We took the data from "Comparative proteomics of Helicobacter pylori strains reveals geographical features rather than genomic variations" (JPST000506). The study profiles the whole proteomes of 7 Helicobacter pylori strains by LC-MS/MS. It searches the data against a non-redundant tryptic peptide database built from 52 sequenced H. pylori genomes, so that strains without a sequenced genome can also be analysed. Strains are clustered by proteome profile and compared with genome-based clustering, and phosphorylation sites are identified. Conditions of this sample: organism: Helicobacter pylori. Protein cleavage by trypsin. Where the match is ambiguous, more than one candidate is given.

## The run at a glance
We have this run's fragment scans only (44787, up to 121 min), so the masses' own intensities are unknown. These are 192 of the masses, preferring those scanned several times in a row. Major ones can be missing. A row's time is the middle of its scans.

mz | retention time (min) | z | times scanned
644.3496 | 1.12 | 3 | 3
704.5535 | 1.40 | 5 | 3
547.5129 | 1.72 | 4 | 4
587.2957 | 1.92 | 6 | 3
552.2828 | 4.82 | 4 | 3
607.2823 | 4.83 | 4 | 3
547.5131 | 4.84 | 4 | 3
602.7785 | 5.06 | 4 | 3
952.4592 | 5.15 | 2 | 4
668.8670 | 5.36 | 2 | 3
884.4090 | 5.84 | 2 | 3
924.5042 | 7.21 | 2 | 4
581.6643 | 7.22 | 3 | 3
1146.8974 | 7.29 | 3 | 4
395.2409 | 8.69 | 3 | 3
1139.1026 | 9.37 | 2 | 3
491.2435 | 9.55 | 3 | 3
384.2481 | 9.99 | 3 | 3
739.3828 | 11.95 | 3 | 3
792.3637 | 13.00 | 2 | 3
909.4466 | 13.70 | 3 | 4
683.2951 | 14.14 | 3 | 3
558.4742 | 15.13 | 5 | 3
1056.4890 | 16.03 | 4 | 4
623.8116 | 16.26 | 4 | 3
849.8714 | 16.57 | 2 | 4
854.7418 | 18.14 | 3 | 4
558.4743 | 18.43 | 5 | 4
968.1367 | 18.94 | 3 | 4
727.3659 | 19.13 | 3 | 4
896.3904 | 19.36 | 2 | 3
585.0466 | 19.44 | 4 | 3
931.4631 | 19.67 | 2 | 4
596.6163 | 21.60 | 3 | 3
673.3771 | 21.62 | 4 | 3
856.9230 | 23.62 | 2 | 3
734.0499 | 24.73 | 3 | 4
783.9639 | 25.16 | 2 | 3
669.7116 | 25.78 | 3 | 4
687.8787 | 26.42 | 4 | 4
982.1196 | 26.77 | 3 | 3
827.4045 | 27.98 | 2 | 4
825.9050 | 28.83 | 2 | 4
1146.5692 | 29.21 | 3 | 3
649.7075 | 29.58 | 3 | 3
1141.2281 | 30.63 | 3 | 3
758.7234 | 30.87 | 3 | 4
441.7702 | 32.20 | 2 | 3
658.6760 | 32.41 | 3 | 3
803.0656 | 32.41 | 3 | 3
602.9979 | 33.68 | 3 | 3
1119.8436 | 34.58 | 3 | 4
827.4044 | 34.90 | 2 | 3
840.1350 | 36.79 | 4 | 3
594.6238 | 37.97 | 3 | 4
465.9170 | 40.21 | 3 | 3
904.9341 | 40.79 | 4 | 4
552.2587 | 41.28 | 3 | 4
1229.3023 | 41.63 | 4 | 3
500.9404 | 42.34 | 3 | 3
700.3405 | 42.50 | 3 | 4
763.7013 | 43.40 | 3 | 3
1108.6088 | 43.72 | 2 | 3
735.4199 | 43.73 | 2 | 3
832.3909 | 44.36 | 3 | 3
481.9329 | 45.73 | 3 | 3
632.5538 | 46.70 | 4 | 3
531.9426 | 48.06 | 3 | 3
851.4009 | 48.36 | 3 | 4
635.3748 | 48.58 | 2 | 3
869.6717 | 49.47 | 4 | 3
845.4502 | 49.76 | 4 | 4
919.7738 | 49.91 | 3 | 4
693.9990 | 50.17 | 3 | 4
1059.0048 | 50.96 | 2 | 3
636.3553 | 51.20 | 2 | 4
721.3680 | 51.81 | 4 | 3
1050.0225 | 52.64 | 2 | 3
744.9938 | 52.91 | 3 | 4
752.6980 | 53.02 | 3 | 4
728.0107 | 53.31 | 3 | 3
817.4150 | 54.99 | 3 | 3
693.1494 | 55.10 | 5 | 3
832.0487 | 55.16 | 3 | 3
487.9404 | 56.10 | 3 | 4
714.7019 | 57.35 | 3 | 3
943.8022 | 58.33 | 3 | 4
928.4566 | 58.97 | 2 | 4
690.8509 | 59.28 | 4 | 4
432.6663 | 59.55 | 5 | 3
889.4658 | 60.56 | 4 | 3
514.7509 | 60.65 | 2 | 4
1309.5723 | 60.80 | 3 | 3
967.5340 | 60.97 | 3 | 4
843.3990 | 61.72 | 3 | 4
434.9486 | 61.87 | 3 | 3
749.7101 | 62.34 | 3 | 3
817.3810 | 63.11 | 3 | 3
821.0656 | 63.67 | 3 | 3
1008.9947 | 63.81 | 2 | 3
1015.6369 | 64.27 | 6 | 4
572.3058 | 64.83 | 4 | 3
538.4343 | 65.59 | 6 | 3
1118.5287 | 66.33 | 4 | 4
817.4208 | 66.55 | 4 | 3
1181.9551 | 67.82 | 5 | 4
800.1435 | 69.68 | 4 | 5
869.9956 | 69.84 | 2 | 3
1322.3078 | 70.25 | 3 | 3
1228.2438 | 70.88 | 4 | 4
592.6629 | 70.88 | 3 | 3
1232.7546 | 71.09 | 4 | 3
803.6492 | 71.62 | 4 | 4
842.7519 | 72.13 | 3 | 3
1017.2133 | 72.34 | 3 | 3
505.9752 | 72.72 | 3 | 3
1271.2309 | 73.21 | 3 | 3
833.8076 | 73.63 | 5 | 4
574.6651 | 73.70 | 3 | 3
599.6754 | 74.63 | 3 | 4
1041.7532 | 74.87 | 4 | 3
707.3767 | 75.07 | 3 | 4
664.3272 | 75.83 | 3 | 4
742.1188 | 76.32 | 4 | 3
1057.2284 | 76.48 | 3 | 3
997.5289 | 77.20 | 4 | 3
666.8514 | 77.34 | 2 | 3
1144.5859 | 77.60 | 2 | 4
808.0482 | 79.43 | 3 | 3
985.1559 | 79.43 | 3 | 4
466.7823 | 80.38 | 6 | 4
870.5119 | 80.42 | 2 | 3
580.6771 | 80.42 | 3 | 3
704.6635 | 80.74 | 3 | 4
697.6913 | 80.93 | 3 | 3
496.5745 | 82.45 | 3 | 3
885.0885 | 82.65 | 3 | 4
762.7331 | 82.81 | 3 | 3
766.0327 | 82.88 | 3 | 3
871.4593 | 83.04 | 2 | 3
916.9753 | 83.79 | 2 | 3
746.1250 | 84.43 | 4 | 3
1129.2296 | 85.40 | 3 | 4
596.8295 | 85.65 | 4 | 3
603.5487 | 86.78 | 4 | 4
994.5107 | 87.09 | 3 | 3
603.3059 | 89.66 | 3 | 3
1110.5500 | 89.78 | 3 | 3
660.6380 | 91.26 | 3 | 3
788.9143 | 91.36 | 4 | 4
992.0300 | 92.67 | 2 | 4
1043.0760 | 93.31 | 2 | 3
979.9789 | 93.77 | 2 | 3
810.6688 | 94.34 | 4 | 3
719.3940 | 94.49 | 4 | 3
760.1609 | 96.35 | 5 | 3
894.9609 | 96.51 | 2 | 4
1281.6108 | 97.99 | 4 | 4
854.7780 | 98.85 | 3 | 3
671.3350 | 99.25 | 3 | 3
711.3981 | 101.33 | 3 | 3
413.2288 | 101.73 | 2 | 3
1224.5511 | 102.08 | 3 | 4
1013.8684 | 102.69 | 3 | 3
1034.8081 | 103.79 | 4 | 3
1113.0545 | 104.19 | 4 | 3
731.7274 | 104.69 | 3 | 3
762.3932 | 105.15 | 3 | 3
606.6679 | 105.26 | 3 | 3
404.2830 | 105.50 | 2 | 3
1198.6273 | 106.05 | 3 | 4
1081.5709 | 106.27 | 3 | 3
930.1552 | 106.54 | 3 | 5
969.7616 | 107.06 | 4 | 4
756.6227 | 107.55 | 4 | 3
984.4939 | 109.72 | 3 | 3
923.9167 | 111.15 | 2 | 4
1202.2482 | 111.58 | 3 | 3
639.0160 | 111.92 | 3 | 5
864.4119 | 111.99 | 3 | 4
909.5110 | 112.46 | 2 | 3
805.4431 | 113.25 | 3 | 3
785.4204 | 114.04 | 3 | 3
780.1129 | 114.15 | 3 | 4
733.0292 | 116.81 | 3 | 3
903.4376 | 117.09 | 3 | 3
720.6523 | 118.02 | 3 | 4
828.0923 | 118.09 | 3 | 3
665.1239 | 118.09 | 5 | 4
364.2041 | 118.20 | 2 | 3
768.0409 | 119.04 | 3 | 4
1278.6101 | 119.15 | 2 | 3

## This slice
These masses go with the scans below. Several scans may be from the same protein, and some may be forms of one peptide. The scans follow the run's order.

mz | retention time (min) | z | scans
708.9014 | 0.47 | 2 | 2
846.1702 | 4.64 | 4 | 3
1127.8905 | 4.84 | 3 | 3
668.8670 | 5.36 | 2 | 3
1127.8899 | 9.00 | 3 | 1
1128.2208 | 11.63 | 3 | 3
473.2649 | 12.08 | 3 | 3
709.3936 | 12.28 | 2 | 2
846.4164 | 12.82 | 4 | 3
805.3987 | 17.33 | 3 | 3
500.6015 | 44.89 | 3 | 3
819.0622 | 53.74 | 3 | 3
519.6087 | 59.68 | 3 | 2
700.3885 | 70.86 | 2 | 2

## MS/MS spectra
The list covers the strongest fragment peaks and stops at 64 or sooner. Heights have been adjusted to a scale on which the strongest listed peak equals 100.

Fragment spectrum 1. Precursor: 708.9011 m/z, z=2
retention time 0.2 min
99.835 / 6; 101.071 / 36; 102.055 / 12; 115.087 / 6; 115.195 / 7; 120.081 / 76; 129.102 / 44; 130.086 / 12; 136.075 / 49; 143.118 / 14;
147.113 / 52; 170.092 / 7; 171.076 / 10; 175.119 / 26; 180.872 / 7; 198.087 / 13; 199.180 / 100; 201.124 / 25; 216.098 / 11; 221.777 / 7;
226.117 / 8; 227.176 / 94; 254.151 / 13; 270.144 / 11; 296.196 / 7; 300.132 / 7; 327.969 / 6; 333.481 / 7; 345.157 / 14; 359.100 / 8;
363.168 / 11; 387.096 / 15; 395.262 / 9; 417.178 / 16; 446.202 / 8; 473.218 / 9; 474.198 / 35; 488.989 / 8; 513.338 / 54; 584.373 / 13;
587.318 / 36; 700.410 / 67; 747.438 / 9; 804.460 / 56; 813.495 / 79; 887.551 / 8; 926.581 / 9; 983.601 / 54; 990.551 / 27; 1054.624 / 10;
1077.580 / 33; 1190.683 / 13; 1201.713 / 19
What each peak is:
- 175.119: y1
- 587.318: y5
- 700.410: y6
- 813.495: y7
- 926.581: y8
- 983.601: y9
- 1054.624: y10
- 1201.713: y11
- 216.098: b2
- 363.168: b3
- 198.087: b2-H2O
- 345.157: b3-H2O
- 417.178: b4-NH3
- 473.218: b5-H2O
- 474.198: b5-NH3
- 101.071: a1
- 199.180: II-CO internal
- 227.176: II internal
- 300.132: GNQ internal
- 120.081: imm F
ID: QSFAGIIIGNQIR (confidence 99%)
Protein: Cag pathogenicity island protein (cagA, Q8KZI6)

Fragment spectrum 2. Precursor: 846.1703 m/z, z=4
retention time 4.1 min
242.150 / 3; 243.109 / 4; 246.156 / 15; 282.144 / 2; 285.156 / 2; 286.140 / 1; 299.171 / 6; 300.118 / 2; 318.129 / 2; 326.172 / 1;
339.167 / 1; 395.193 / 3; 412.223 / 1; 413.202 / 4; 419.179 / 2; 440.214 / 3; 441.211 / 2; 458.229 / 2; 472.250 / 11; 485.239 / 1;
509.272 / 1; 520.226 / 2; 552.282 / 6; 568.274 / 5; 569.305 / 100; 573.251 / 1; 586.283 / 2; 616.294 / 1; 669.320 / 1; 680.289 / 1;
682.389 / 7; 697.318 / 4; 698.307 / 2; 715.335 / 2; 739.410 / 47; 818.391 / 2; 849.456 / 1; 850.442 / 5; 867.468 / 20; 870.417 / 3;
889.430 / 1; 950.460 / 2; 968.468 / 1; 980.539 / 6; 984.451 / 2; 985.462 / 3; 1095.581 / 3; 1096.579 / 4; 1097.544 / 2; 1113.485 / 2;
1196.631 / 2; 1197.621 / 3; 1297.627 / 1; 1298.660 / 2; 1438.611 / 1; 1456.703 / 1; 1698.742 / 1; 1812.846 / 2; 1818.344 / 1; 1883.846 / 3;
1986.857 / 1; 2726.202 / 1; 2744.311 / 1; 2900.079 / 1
What each peak is:
- 246.156: y2
- 472.250: y4
- 569.305: y5
- 285.156: y5(2+)
- 682.389: y6
- 739.410: y7
- 867.468: y8
- 1095.581: y10
- 1196.631: y11
- 458.229: b4
- 586.283: b5
- 715.335: b6
- 968.468: b8
- 552.282: y5-NH3
- 849.456: y8-H2O
- 850.442: y8-NH3
- 326.172: b3-H2O
- 440.214: b4-H2O
- 568.274: b5-H2O
- 697.318: b6-H2O
- 698.307: b6-NH3
- 950.460: b8-H2O
- 242.150: IQ internal
- 243.109: NQ internal
- 299.171: NIA internal
- 300.118: TTD-H2O internal
- 318.129: TTD internal
- 395.193: PPEA internal
- 419.179: TTTD internal
- 485.239: LNQE internal
- 1096.579: y10 M+1
ID: ETLNQEPRPDFEQNIATTTTDIQGLPPEAR (confidence 45%); or ETLNQEPRPDFEQNLATTTTDIQGLPPEAR (confidence 45%)
The sequence fits with Ile and with Leu.
Protein: Cag pathogenicity island protein (cagA, Q8KZI6)

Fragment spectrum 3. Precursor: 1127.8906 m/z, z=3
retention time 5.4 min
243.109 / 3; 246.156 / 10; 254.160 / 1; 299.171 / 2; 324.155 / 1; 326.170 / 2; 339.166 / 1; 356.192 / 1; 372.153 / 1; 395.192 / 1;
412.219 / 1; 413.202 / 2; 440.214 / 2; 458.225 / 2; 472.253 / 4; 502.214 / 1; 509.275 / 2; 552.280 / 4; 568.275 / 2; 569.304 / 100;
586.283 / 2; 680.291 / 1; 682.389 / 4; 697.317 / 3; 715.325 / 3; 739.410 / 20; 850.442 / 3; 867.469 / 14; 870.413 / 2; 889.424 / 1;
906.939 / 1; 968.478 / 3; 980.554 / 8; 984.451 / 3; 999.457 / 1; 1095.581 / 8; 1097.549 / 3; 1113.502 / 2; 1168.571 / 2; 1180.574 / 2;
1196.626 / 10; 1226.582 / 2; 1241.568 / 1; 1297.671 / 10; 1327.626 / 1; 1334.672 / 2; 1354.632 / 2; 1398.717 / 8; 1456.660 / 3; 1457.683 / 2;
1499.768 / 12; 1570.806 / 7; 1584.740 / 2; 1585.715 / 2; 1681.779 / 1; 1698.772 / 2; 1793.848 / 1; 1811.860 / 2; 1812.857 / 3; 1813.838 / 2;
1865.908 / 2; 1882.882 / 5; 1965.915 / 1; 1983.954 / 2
What each peak is:
- 246.156: y2
- 472.253: y4
- 569.304: y5
- 682.389: y6
- 739.410: y7
- 867.469: y8
- 980.554: y9
- 1095.581: y10
- 1196.626: y11
- 1297.671: y12
- 1398.717: y13
- 1499.768: y14
- 1570.806: y15
- 458.225: b4
- 586.283: b5
- 715.325: b6
- 968.478: b8
- 1327.626: b11
- 1456.660: b12
- 1584.740: b13
- 1698.772: b14
- 1811.860: b15
- 1882.882: b16
- 1983.954: b17
- 552.280: y5-NH3
- 850.442: y8-NH3
- 326.170: b3-H2O
- 440.214: b4-H2O
- 568.275: b5-H2O
- 697.317: b6-H2O
- 1793.848: b15-H2O
- 1965.915: b17-H2O
- 243.109: NQ internal
- 254.160: PR internal
- 299.171: NIA internal
- 324.155: PPE internal
- 356.192: LNQ internal
- 372.153: NQE internal
- 395.192: PPEA internal
- 1812.857: b15 M+1
ID: ETLNQEPRPDFEQNIATTTTDIQGLPPEAR (confidence 50%); or ETLNQEPRPDFEQNLATTTTDIQGLPPEAR (confidence 50%)
The sequence fits with Ile and with Leu.
Protein: Cag pathogenicity island protein (cagA, Q8KZI6)

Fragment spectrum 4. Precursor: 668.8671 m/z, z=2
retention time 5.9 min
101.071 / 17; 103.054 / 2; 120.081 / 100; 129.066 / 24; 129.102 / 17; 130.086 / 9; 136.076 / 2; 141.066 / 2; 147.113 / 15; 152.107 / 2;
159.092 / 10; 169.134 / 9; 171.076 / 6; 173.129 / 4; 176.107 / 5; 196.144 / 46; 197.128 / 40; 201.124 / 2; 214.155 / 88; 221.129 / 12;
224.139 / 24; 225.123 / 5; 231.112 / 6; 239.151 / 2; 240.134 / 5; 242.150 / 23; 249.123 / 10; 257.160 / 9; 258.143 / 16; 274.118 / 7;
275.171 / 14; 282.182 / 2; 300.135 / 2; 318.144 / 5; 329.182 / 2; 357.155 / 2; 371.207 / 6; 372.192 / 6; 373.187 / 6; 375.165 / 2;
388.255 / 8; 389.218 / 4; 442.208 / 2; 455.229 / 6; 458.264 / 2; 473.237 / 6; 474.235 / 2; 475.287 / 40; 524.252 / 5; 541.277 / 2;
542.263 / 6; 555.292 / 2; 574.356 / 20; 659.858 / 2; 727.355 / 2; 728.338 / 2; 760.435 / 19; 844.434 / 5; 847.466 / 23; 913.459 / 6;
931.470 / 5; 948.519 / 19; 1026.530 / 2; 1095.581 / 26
What each peak is:
- 147.113: y1
- 275.171: y2
- 388.255: y3
- 475.287: y4
- 574.356: y5
- 760.435: y6
- 847.466: y7
- 948.519: y8
- 1095.581: y9
- 242.150: b2
- 389.218: b3
- 129.102: y1-H2O
- 130.086: y1-NH3
- 257.160: y2-H2O
- 258.143: y2-NH3
- 458.264: y4-NH3
- 224.139: b2-H2O
- 225.123: b2-NH3
- 371.207: b3-H2O
- 372.192: b3-NH3
- 473.237: b4-NH3
- 844.434: b7-H2O
- 931.470: b8-H2O
- 101.071: a1
- 214.155: a2
- 659.858: precursor-H2O(2+)
- 173.129: SL-CO internal
- 201.124: SL internal
- 221.129: FT-CO internal
- 231.112: FT-H2O internal
- 249.123: FT internal
- 274.118: SW internal
- 329.182: SLQ internal
- 357.155: TSW-H2O internal
- 373.187: SWV internal
- 375.165: TSW internal
- 474.235: TSWV internal
- 120.081: imm F
- 159.092: imm W
ID: QIFTSWVSLQK (confidence 99%)
Protein: Cag pathogenicity island protein (cagA, Q8KZI6)

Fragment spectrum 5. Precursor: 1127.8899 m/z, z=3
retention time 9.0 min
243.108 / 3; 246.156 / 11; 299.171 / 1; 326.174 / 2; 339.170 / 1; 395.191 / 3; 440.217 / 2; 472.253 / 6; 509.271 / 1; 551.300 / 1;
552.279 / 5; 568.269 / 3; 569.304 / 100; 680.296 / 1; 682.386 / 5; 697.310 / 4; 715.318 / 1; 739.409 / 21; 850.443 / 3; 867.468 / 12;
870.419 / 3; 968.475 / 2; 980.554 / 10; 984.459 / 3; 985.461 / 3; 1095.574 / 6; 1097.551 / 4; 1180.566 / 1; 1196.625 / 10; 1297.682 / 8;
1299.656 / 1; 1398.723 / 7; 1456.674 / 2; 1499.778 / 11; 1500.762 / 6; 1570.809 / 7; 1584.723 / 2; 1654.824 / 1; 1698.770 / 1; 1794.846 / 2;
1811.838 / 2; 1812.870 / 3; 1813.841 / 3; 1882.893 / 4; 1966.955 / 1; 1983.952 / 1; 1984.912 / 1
What each peak is:
- 246.156: y2
- 472.253: y4
- 569.304: y5
- 682.386: y6
- 739.409: y7
- 867.468: y8
- 980.554: y9
- 1095.574: y10
- 1196.625: y11
- 1297.682: y12
- 1398.723: y13
- 1499.778: y14
- 1570.809: y15
- 715.318: b6
- 968.475: b8
- 1180.566: b10
- 1456.674: b12
- 1584.723: b13
- 1698.770: b14
- 1811.838: b15
- 1882.893: b16
- 1983.952: b17
- 551.300: y5-H2O
- 552.279: y5-NH3
- 850.443: y8-NH3
- 326.174: b3-H2O
- 440.217: b4-H2O
- 568.269: b5-H2O
- 697.310: b6-H2O
- 1794.846: b15-NH3
- 243.108: NQ internal
- 299.171: NIA internal
- 395.191: PPEA internal
ID: ETLNQEPRPDFEQNIATTTTDIQGLPPEAR (confidence 50%); or ETLNQEPRPDFEQNLATTTTDIQGLPPEAR (confidence 50%)
The sequence fits with Ile and with Leu.
Protein: Cag pathogenicity island protein (cagA, Q8KZI6)

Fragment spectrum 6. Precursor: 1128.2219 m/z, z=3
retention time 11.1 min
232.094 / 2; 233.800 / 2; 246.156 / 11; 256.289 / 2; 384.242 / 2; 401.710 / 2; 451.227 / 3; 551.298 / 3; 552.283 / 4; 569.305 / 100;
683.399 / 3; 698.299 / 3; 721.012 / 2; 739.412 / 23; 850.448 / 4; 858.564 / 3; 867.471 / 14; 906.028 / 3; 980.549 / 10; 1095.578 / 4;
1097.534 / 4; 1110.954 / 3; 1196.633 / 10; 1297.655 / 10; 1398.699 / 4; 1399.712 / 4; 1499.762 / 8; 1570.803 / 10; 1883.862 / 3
What each peak is:
- 246.156: y2
- 569.305: y5
- 739.412: y7
- 867.471: y8
- 980.549: y9
- 1095.578: y10
- 1196.633: y11
- 1297.655: y12
- 1398.699: y13
- 1499.762: y14
- 1570.803: y15
- 1883.862: b16
- 551.298: y5-H2O
- 552.283: y5-NH3
- 850.448: y8-NH3
- 698.299: b6-H2O
- 1399.712: y13 M+1
ID: ETLDQEPRPDFEQNLATTTTDIQGLPPEAR (confidence 90%)
Protein: Cag pathogenicity island protein (cagA, Q8KZI6) (or a close relative)

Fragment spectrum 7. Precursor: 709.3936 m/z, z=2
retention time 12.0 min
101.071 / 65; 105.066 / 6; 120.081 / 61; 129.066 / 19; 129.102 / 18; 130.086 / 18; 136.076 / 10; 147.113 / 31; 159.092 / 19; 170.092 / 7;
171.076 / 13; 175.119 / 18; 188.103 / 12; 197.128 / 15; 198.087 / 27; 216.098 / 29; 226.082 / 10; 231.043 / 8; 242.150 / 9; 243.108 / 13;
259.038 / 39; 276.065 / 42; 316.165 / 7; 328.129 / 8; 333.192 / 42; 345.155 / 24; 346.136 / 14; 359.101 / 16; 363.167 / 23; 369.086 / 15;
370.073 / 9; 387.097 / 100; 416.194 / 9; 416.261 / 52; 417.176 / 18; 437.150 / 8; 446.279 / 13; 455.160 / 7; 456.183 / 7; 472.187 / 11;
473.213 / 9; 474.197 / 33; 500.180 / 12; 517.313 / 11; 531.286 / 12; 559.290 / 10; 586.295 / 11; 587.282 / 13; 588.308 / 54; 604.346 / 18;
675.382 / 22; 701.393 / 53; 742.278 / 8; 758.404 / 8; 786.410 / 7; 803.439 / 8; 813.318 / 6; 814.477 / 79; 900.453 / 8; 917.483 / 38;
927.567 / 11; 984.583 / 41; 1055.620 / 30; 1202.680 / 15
What each peak is:
- 175.119: y1
- 416.261: y3
- 531.286: y4
- 588.308: y5
- 701.393: y6
- 814.477: y7
- 927.567: y8
- 984.583: y9
- 1055.620: y10
- 1202.680: y11
- 216.098: b2
- 363.167: b3
- 198.087: b2-H2O
- 345.155: b3-H2O
- 346.136: b3-NH3
- 416.194: b4-H2O
- 417.176: b4-NH3
- 473.213: b5-H2O
- 474.197: b5-NH3
- 586.295: b6-H2O
- 587.282: b6-NH3
- 101.071: a1
- 188.103: a2
- 129.066: AG internal
- 242.150: QI internal
- 120.081: imm F
ID: QSFAGIIIGDQIR (confidence 99%)
Protein: Cag pathogenicity island protein (cagA, Q8KZI6) (or a close relative)

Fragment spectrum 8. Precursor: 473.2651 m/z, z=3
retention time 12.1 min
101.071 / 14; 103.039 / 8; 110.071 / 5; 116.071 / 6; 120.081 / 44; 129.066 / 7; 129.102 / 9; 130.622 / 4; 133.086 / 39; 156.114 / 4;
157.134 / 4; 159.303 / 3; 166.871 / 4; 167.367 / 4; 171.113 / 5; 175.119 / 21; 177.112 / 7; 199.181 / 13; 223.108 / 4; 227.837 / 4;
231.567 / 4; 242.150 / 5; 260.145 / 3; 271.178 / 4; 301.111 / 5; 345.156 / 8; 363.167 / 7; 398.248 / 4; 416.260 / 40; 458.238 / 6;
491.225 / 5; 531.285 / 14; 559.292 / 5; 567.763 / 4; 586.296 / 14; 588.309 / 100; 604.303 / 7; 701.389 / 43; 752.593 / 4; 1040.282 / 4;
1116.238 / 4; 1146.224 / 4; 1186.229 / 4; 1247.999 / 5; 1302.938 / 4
The same neutral mass as scan 7, at another charge and at about the same time. Recurring here: scan 7's b3, y1, y3, y4, y5 and y6.
What each peak is:
- 175.119: y1
- 416.260: y3
- 531.285: y4
- 588.309: y5
- 701.389: y6
- 363.167: b3
- 491.225: b5
- 604.303: b6
- 271.178: y2-NH3
- 398.248: y3-H2O
- 345.156: b3-H2O
- 586.296: b6-H2O
- 101.071: a1
- 129.066: AG internal
- 171.113: GI internal
- 242.150: QI internal
- 301.111: GDQ internal
- 120.081: imm F
ID: QSFAGIIIGDQIR (confidence 99%)
Protein: Cag pathogenicity island protein (cagA, Q8KZI6) (or a close relative)

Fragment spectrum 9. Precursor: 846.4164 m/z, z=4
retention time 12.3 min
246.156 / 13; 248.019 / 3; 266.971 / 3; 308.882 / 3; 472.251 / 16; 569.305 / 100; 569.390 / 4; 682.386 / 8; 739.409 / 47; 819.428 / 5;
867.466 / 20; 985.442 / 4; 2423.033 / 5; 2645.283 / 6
Same neutral mass as scan 6, in a different charge state. The peaks in common include scan 6's y2, y5, y7 and y8.
What each peak is:
- 246.156: y2
- 472.251: y4
- 569.305: y5
- 682.386: y6
- 739.409: y7
- 867.466: y8
ID: ETLDQEPRPDFEQNLATTTTDIQGLPPEAR (confidence 60%); or something else (confidence 40%)
Protein: Cag pathogenicity island protein (cagA, Q8KZI6) (or a close relative), if the peptide is right

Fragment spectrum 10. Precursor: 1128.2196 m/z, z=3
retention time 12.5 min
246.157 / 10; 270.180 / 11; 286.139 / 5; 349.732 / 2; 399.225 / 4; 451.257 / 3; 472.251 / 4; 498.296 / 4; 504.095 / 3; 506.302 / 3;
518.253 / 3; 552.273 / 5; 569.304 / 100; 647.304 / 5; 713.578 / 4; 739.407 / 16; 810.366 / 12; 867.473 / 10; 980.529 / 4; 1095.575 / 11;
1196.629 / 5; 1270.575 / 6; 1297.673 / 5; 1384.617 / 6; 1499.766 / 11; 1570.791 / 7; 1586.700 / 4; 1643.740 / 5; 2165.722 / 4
Same precursor as scan 6. Shared peaks include scan 6's y5, y7, y8, y10, y11, y12, y14 and y15.
What each peak is:
- 246.157: y2
- 472.251: y4
- 569.304: y5
- 739.407: y7
- 867.473: y8
- 1095.575: y10
- 1196.629: y11
- 1297.673: y12
- 1499.766: y14
- 1570.791: y15
- 552.273: y5-NH3
ID: ETLDQEPRPDFEQNLATTTTDIQGLPPEAR (confidence 90%)
Protein: Cag pathogenicity island protein (cagA, Q8KZI6) (or a close relative)
Another precursor seems to contribute: VIGIDLGTTNSAMAVYEGNEAK, 2+, precursor 1127.06. Ions: b3 270.180, b5 498.296, y5 518.253, y7 810.366

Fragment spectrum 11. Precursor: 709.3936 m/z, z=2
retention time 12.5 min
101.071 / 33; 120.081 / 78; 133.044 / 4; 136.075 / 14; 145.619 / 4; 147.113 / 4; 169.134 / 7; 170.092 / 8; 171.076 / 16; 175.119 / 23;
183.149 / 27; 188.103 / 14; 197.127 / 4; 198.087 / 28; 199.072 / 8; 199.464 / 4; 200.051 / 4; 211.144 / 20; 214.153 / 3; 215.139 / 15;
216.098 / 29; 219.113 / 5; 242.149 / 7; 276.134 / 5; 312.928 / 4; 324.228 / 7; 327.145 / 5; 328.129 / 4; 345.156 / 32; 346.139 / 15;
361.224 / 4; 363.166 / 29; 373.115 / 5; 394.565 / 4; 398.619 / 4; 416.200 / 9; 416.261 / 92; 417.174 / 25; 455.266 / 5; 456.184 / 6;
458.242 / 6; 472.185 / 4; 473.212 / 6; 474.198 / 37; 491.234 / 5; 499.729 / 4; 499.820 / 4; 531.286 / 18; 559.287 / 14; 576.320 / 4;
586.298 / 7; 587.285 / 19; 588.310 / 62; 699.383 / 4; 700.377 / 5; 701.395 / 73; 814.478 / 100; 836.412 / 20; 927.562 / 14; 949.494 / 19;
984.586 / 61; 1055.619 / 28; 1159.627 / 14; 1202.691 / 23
The same precursor as scan 7. The peaks in common include scan 7's y4, y5, y6, y7, y8, y9, y10 and y11.
What each peak is:
- 175.119: y1
- 416.261: y3
- 531.286: y4
- 588.310: y5
- 701.395: y6
- 814.478: y7
- 927.562: y8
- 984.586: y9
- 1055.619: y10
- 1202.691: y11
- 216.098: b2
- 363.166: b3
- 198.087: b2-H2O
- 199.072: b2-NH3
- 345.156: b3-H2O
- 346.139: b3-NH3
- 417.174: b4-NH3
- 473.212: b5-H2O
- 474.198: b5-NH3
- 586.298: b6-H2O
- 587.285: b6-NH3
- 699.383: b7-H2O
- 101.071: a1
- 188.103: a2
- 214.153: QI-CO internal
- 219.113: FA internal
- 242.149: QI internal
- 276.134: FAG internal
- 120.081: imm F
ID: QSFAGIIIGDQIR (confidence 99%)
Protein: Cag pathogenicity island protein (cagA, Q8KZI6) (or a close relative)

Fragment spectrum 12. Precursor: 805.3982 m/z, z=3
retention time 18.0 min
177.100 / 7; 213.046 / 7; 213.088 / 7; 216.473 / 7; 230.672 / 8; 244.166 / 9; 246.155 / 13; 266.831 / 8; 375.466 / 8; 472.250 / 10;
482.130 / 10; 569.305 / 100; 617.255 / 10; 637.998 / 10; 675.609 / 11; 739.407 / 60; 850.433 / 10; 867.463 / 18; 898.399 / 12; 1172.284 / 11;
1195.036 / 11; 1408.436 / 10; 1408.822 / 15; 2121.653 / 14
What each peak is:
- 246.155: y2
- 472.250: y4
- 569.305: y5
- 739.407: y7
- 867.463: y8
- 213.088: b2
- 617.255: b5
- 850.433: y8-NH3
- 898.399: b8-NH3
ID: PDFEQNLATTTTDIQGLPPEAR (confidence 45%); or PDFEQNIATTTTDIQGLPPEAR (confidence 45%)
The sequence fits with Ile and with Leu.
Protein: Cag pathogenicity island protein (cagA, Q8KZI6)

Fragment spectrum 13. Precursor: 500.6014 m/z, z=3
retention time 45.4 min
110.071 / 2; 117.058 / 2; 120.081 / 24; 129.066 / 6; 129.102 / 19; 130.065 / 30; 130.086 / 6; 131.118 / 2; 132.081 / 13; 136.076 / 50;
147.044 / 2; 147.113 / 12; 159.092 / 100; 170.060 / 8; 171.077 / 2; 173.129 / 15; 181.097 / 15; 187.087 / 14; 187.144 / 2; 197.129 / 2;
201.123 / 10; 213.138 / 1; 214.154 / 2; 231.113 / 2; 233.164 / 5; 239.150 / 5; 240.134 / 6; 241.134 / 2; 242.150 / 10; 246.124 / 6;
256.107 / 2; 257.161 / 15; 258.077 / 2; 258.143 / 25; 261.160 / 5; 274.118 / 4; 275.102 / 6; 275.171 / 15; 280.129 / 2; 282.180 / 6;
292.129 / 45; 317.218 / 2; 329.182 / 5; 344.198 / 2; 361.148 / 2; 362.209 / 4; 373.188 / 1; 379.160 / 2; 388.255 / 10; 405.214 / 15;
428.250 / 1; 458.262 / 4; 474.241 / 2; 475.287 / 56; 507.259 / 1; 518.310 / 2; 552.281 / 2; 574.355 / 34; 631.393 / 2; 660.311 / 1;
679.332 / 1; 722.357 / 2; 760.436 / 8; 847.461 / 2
Against scan 4, this peptide measures about 163.06 Da heavier. The peaks in common include scan 4's y1, y2, y3, y4, y5, y6 and y7. Moved by the same mass: scan 4's b2 to 405.214 (b3 here), b3 to 552.281 (b4 here).
What each peak is:
- 147.113: y1
- 275.171: y2
- 388.255: y3
- 475.287: y4
- 574.355: y5
- 760.436: y6
- 847.461: y7
- 292.129: b2
- 405.214: b3
- 552.281: b4
- 129.102: y1-H2O
- 130.086: y1-NH3
- 257.161: y2-H2O
- 258.143: y2-NH3
- 458.262: y4-NH3
- 274.118: b2-H2O
- 275.102: b2-NH3
- 722.357: b6-H2O
- 173.129: SL-CO internal
- 201.123: SL internal
- 214.154: QI-CO internal
- 233.164: IF-CO internal
- 242.150: QI internal
- 261.160: IF internal
- 329.182: SLQ internal
- 344.198: IFT-H2O internal
- 362.209: IFT internal
- 373.188: SWV internal
- 428.250: VSLQ internal
- 120.081: imm F
- 136.076: imm Y
- 159.092: imm W
ID: YQIFTSWVSLQK (confidence 99%)
Protein: Cag pathogenicity island protein (cagA, Q8KZI6)

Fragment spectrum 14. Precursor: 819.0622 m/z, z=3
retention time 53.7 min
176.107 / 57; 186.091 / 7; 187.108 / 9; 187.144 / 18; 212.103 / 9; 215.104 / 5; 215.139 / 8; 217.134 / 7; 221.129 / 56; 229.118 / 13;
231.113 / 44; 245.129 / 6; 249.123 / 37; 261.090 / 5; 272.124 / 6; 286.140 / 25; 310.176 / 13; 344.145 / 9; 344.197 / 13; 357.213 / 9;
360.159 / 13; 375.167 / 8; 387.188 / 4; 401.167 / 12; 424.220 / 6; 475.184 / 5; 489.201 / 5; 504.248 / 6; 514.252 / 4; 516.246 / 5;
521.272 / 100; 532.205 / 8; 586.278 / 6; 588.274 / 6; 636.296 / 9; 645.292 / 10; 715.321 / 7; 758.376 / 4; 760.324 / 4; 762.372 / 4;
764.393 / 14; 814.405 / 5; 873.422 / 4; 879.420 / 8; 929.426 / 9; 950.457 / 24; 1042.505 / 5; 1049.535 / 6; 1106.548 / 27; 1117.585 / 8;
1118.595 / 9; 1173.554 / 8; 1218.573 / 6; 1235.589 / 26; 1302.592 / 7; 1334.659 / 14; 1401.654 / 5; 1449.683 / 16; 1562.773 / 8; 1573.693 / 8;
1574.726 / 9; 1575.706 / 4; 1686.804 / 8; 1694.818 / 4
What each peak is:
- 310.176: y2
- 424.220: y3
- 521.272: y4
- 636.296: y5
- 764.393: y6
- 879.420: y7
- 950.457: y8
- 1049.535: y9
- 1106.548: y10
- 1235.589: y11
- 1334.659: y12
- 1449.683: y13
- 1562.773: y14
- 249.123: b2
- 762.372: b7
- 504.248: y4-NH3
- 1218.573: y11-NH3
- 231.113: b2-H2O
- 344.197: b3-H2O
- 516.246: b5-H2O
- 221.129: a2
- 187.108: DV-CO internal
- 187.144: TL-CO internal
- 212.103: PN internal
- 215.104: DV internal
- 215.139: TL internal
- 229.118: VE internal
- 261.090: EM internal
- 272.124: GDV internal
- 286.140: LGD internal
- 344.145: DVE internal
- 360.159: VEM internal
- 375.167: PNY internal
- 387.188: TLGD internal
- 401.167: GDVE internal
- 475.184: DVEM internal
- 489.201: EMLD internal
ID: FTLGDVEMLDVEGVADKDPNYK (confidence 80%); or FTLGDMEVLDVEGVADKDPNYK (confidence 20%)
More than one peptide fits the precursor and some of the fragments.
Protein: Cag pathogenicity island protein (cagA, Q8KZI6), if the peptide is right

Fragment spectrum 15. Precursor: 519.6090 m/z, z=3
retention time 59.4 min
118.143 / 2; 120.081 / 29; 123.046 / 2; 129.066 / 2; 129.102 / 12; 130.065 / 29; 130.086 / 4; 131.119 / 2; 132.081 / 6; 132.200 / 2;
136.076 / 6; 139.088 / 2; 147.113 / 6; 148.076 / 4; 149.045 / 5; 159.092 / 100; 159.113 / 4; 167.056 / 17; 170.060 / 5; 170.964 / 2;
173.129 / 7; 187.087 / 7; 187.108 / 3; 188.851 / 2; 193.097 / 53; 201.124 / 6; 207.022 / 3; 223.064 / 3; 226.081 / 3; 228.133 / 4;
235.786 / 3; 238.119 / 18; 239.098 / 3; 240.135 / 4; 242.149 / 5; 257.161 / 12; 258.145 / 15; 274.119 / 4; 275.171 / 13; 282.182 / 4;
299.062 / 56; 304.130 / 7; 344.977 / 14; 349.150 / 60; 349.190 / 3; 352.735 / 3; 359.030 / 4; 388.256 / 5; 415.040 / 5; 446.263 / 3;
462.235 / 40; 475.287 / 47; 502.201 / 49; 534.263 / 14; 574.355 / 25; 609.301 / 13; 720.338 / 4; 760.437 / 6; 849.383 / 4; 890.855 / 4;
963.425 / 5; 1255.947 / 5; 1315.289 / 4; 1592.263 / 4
Compared with scan 13, this peptide measures about 57.02 Da heavier. Shared peaks include scan 13's y1, y2, y3, y4, y5 and y6. Shifted by that mass: scan 13's b2 to 349.150, b3 to 462.235, b4 to 609.301.
What each peak is:
- 147.113: y1
- 275.171: y2
- 388.256: y3
- 475.287: y4
- 574.355: y5
- 760.437: y6
- 349.150: b2
- 462.235: b3
- 609.301: b4
- 129.102: y1-H2O
- 130.086: y1-NH3
- 257.161: y2-H2O
- 258.145: y2-NH3
- 193.097: a1
- 159.113: VS-CO internal
- 173.129: SL-CO internal
- 187.108: VS internal
- 201.124: SL internal
- 242.149: QI internal
- 274.119: SW internal
- 120.081: imm F
- 136.076: imm Y
- 159.092: imm W
ID: [+57.0215]-YQIFTSWVSLQK (confidence 75%); or something else (confidence 25%)
Protein: Cag pathogenicity island protein (cagA, Q8KZI6), if the peptide is right

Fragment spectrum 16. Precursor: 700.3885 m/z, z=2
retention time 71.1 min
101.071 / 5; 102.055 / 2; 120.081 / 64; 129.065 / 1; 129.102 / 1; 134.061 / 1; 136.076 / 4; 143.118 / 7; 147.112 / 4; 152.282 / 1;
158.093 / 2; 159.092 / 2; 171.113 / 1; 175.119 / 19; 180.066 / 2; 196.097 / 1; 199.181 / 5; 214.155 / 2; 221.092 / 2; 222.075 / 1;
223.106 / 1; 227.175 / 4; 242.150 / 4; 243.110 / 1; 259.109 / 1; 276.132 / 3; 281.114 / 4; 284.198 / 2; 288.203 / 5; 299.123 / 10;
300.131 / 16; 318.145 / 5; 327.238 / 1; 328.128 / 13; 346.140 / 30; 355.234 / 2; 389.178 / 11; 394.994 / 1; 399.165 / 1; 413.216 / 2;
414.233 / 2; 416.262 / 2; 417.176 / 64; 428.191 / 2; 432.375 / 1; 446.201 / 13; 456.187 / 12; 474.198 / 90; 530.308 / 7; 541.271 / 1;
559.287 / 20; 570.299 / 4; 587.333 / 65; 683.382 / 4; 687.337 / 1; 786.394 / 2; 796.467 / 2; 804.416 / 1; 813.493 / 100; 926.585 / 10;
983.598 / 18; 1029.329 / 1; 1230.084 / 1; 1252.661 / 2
Relative to scan 1, the neutral mass is about 17.03 Da lighter. The peaks in common include scan 1's y1, y7, y8 and y9. Moved by the same mass: scan 1's b3 to 346.140.
What each peak is:
- 175.119: y1
- 288.203: y2
- 416.262: y3
- 530.308: y4
- 813.493: y7
- 926.585: y8
- 983.598: y9
- 346.140: b3
- 417.176: b4
- 474.198: b5
- 158.093: y1-NH3
- 570.299: y5-NH3
- 683.382: y6-NH3
- 796.467: y7-NH3
- 328.128: b3-H2O
- 399.165: b4-H2O
- 456.187: b5-H2O
- 318.145: a3
- 389.178: a4
- 446.201: a5
- 129.065: AG internal
- 143.118: GI-CO internal
- 171.113: GI internal
- 199.181: II-CO internal
- 214.155: QI-CO internal
- 227.175: II internal
- 242.150: QI internal
- 243.110: NQ internal
- 276.132: FAG internal
- 284.198: GII internal
- 300.131: GNQ internal
- 355.234: AGII internal
- 413.216: IGNQ internal
- 101.071: imm Q
- 120.081: imm F
ID: [-17.0265]-QSFAGIIIGNQIR (confidence 99%)
Protein: Cag pathogenicity island protein (cagA, Q8KZI6)

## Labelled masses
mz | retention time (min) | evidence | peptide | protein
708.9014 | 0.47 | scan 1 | QSFAGIIIGNQIR | cagA
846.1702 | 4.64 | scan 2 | ETLNQEPRPDFEQNIATTTTDIQGLPPEAR (I or L uncertain) | cagA
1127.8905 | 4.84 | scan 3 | ETLNQEPRPDFEQNIATTTTDIQGLPPEAR (I or L uncertain) | cagA
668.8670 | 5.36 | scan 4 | QIFTSWVSLQK | cagA
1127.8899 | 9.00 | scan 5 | ETLNQEPRPDFEQNIATTTTDIQGLPPEAR (I or L uncertain) | cagA
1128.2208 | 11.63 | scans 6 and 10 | ETLDQEPRPDFEQNLATTTTDIQGLPPEAR | cagA (or a close relative)
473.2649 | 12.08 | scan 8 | QSFAGIIIGDQIR | cagA (or a close relative)
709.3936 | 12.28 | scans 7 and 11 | QSFAGIIIGDQIR | cagA (or a close relative)
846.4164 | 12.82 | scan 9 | ETLDQEPRPDFEQNLATTTTDIQGLPPEAR (uncertain) | cagA (or a close relative), if the peptide is right
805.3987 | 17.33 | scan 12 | PDFEQNLATTTTDIQGLPPEAR (I or L uncertain) | cagA
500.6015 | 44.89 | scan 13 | YQIFTSWVSLQK | cagA
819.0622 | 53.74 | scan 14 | FTLGDVEMLDVEGVADKDPNYK (uncertain) | cagA, if the peptide is right
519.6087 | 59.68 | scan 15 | [+57.0215]-YQIFTSWVSLQK (uncertain) | cagA, if the peptide is right
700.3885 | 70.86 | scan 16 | [-17.0265]-QSFAGIIIGNQIR | cagA

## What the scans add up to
- Scans 1, 2, 3, 4, 5, 6, 7, 8, 10, 11, 12, 13 and 16: 7 peptides of Cag pathogenicity island protein (cagA, Q8KZI6). These scans cover residues 118-129, 166-178 and 227-256 of its 1172 residues. 2 of the peptides could also come from a close relative. Scans 9, 14 and 15 may belong here too.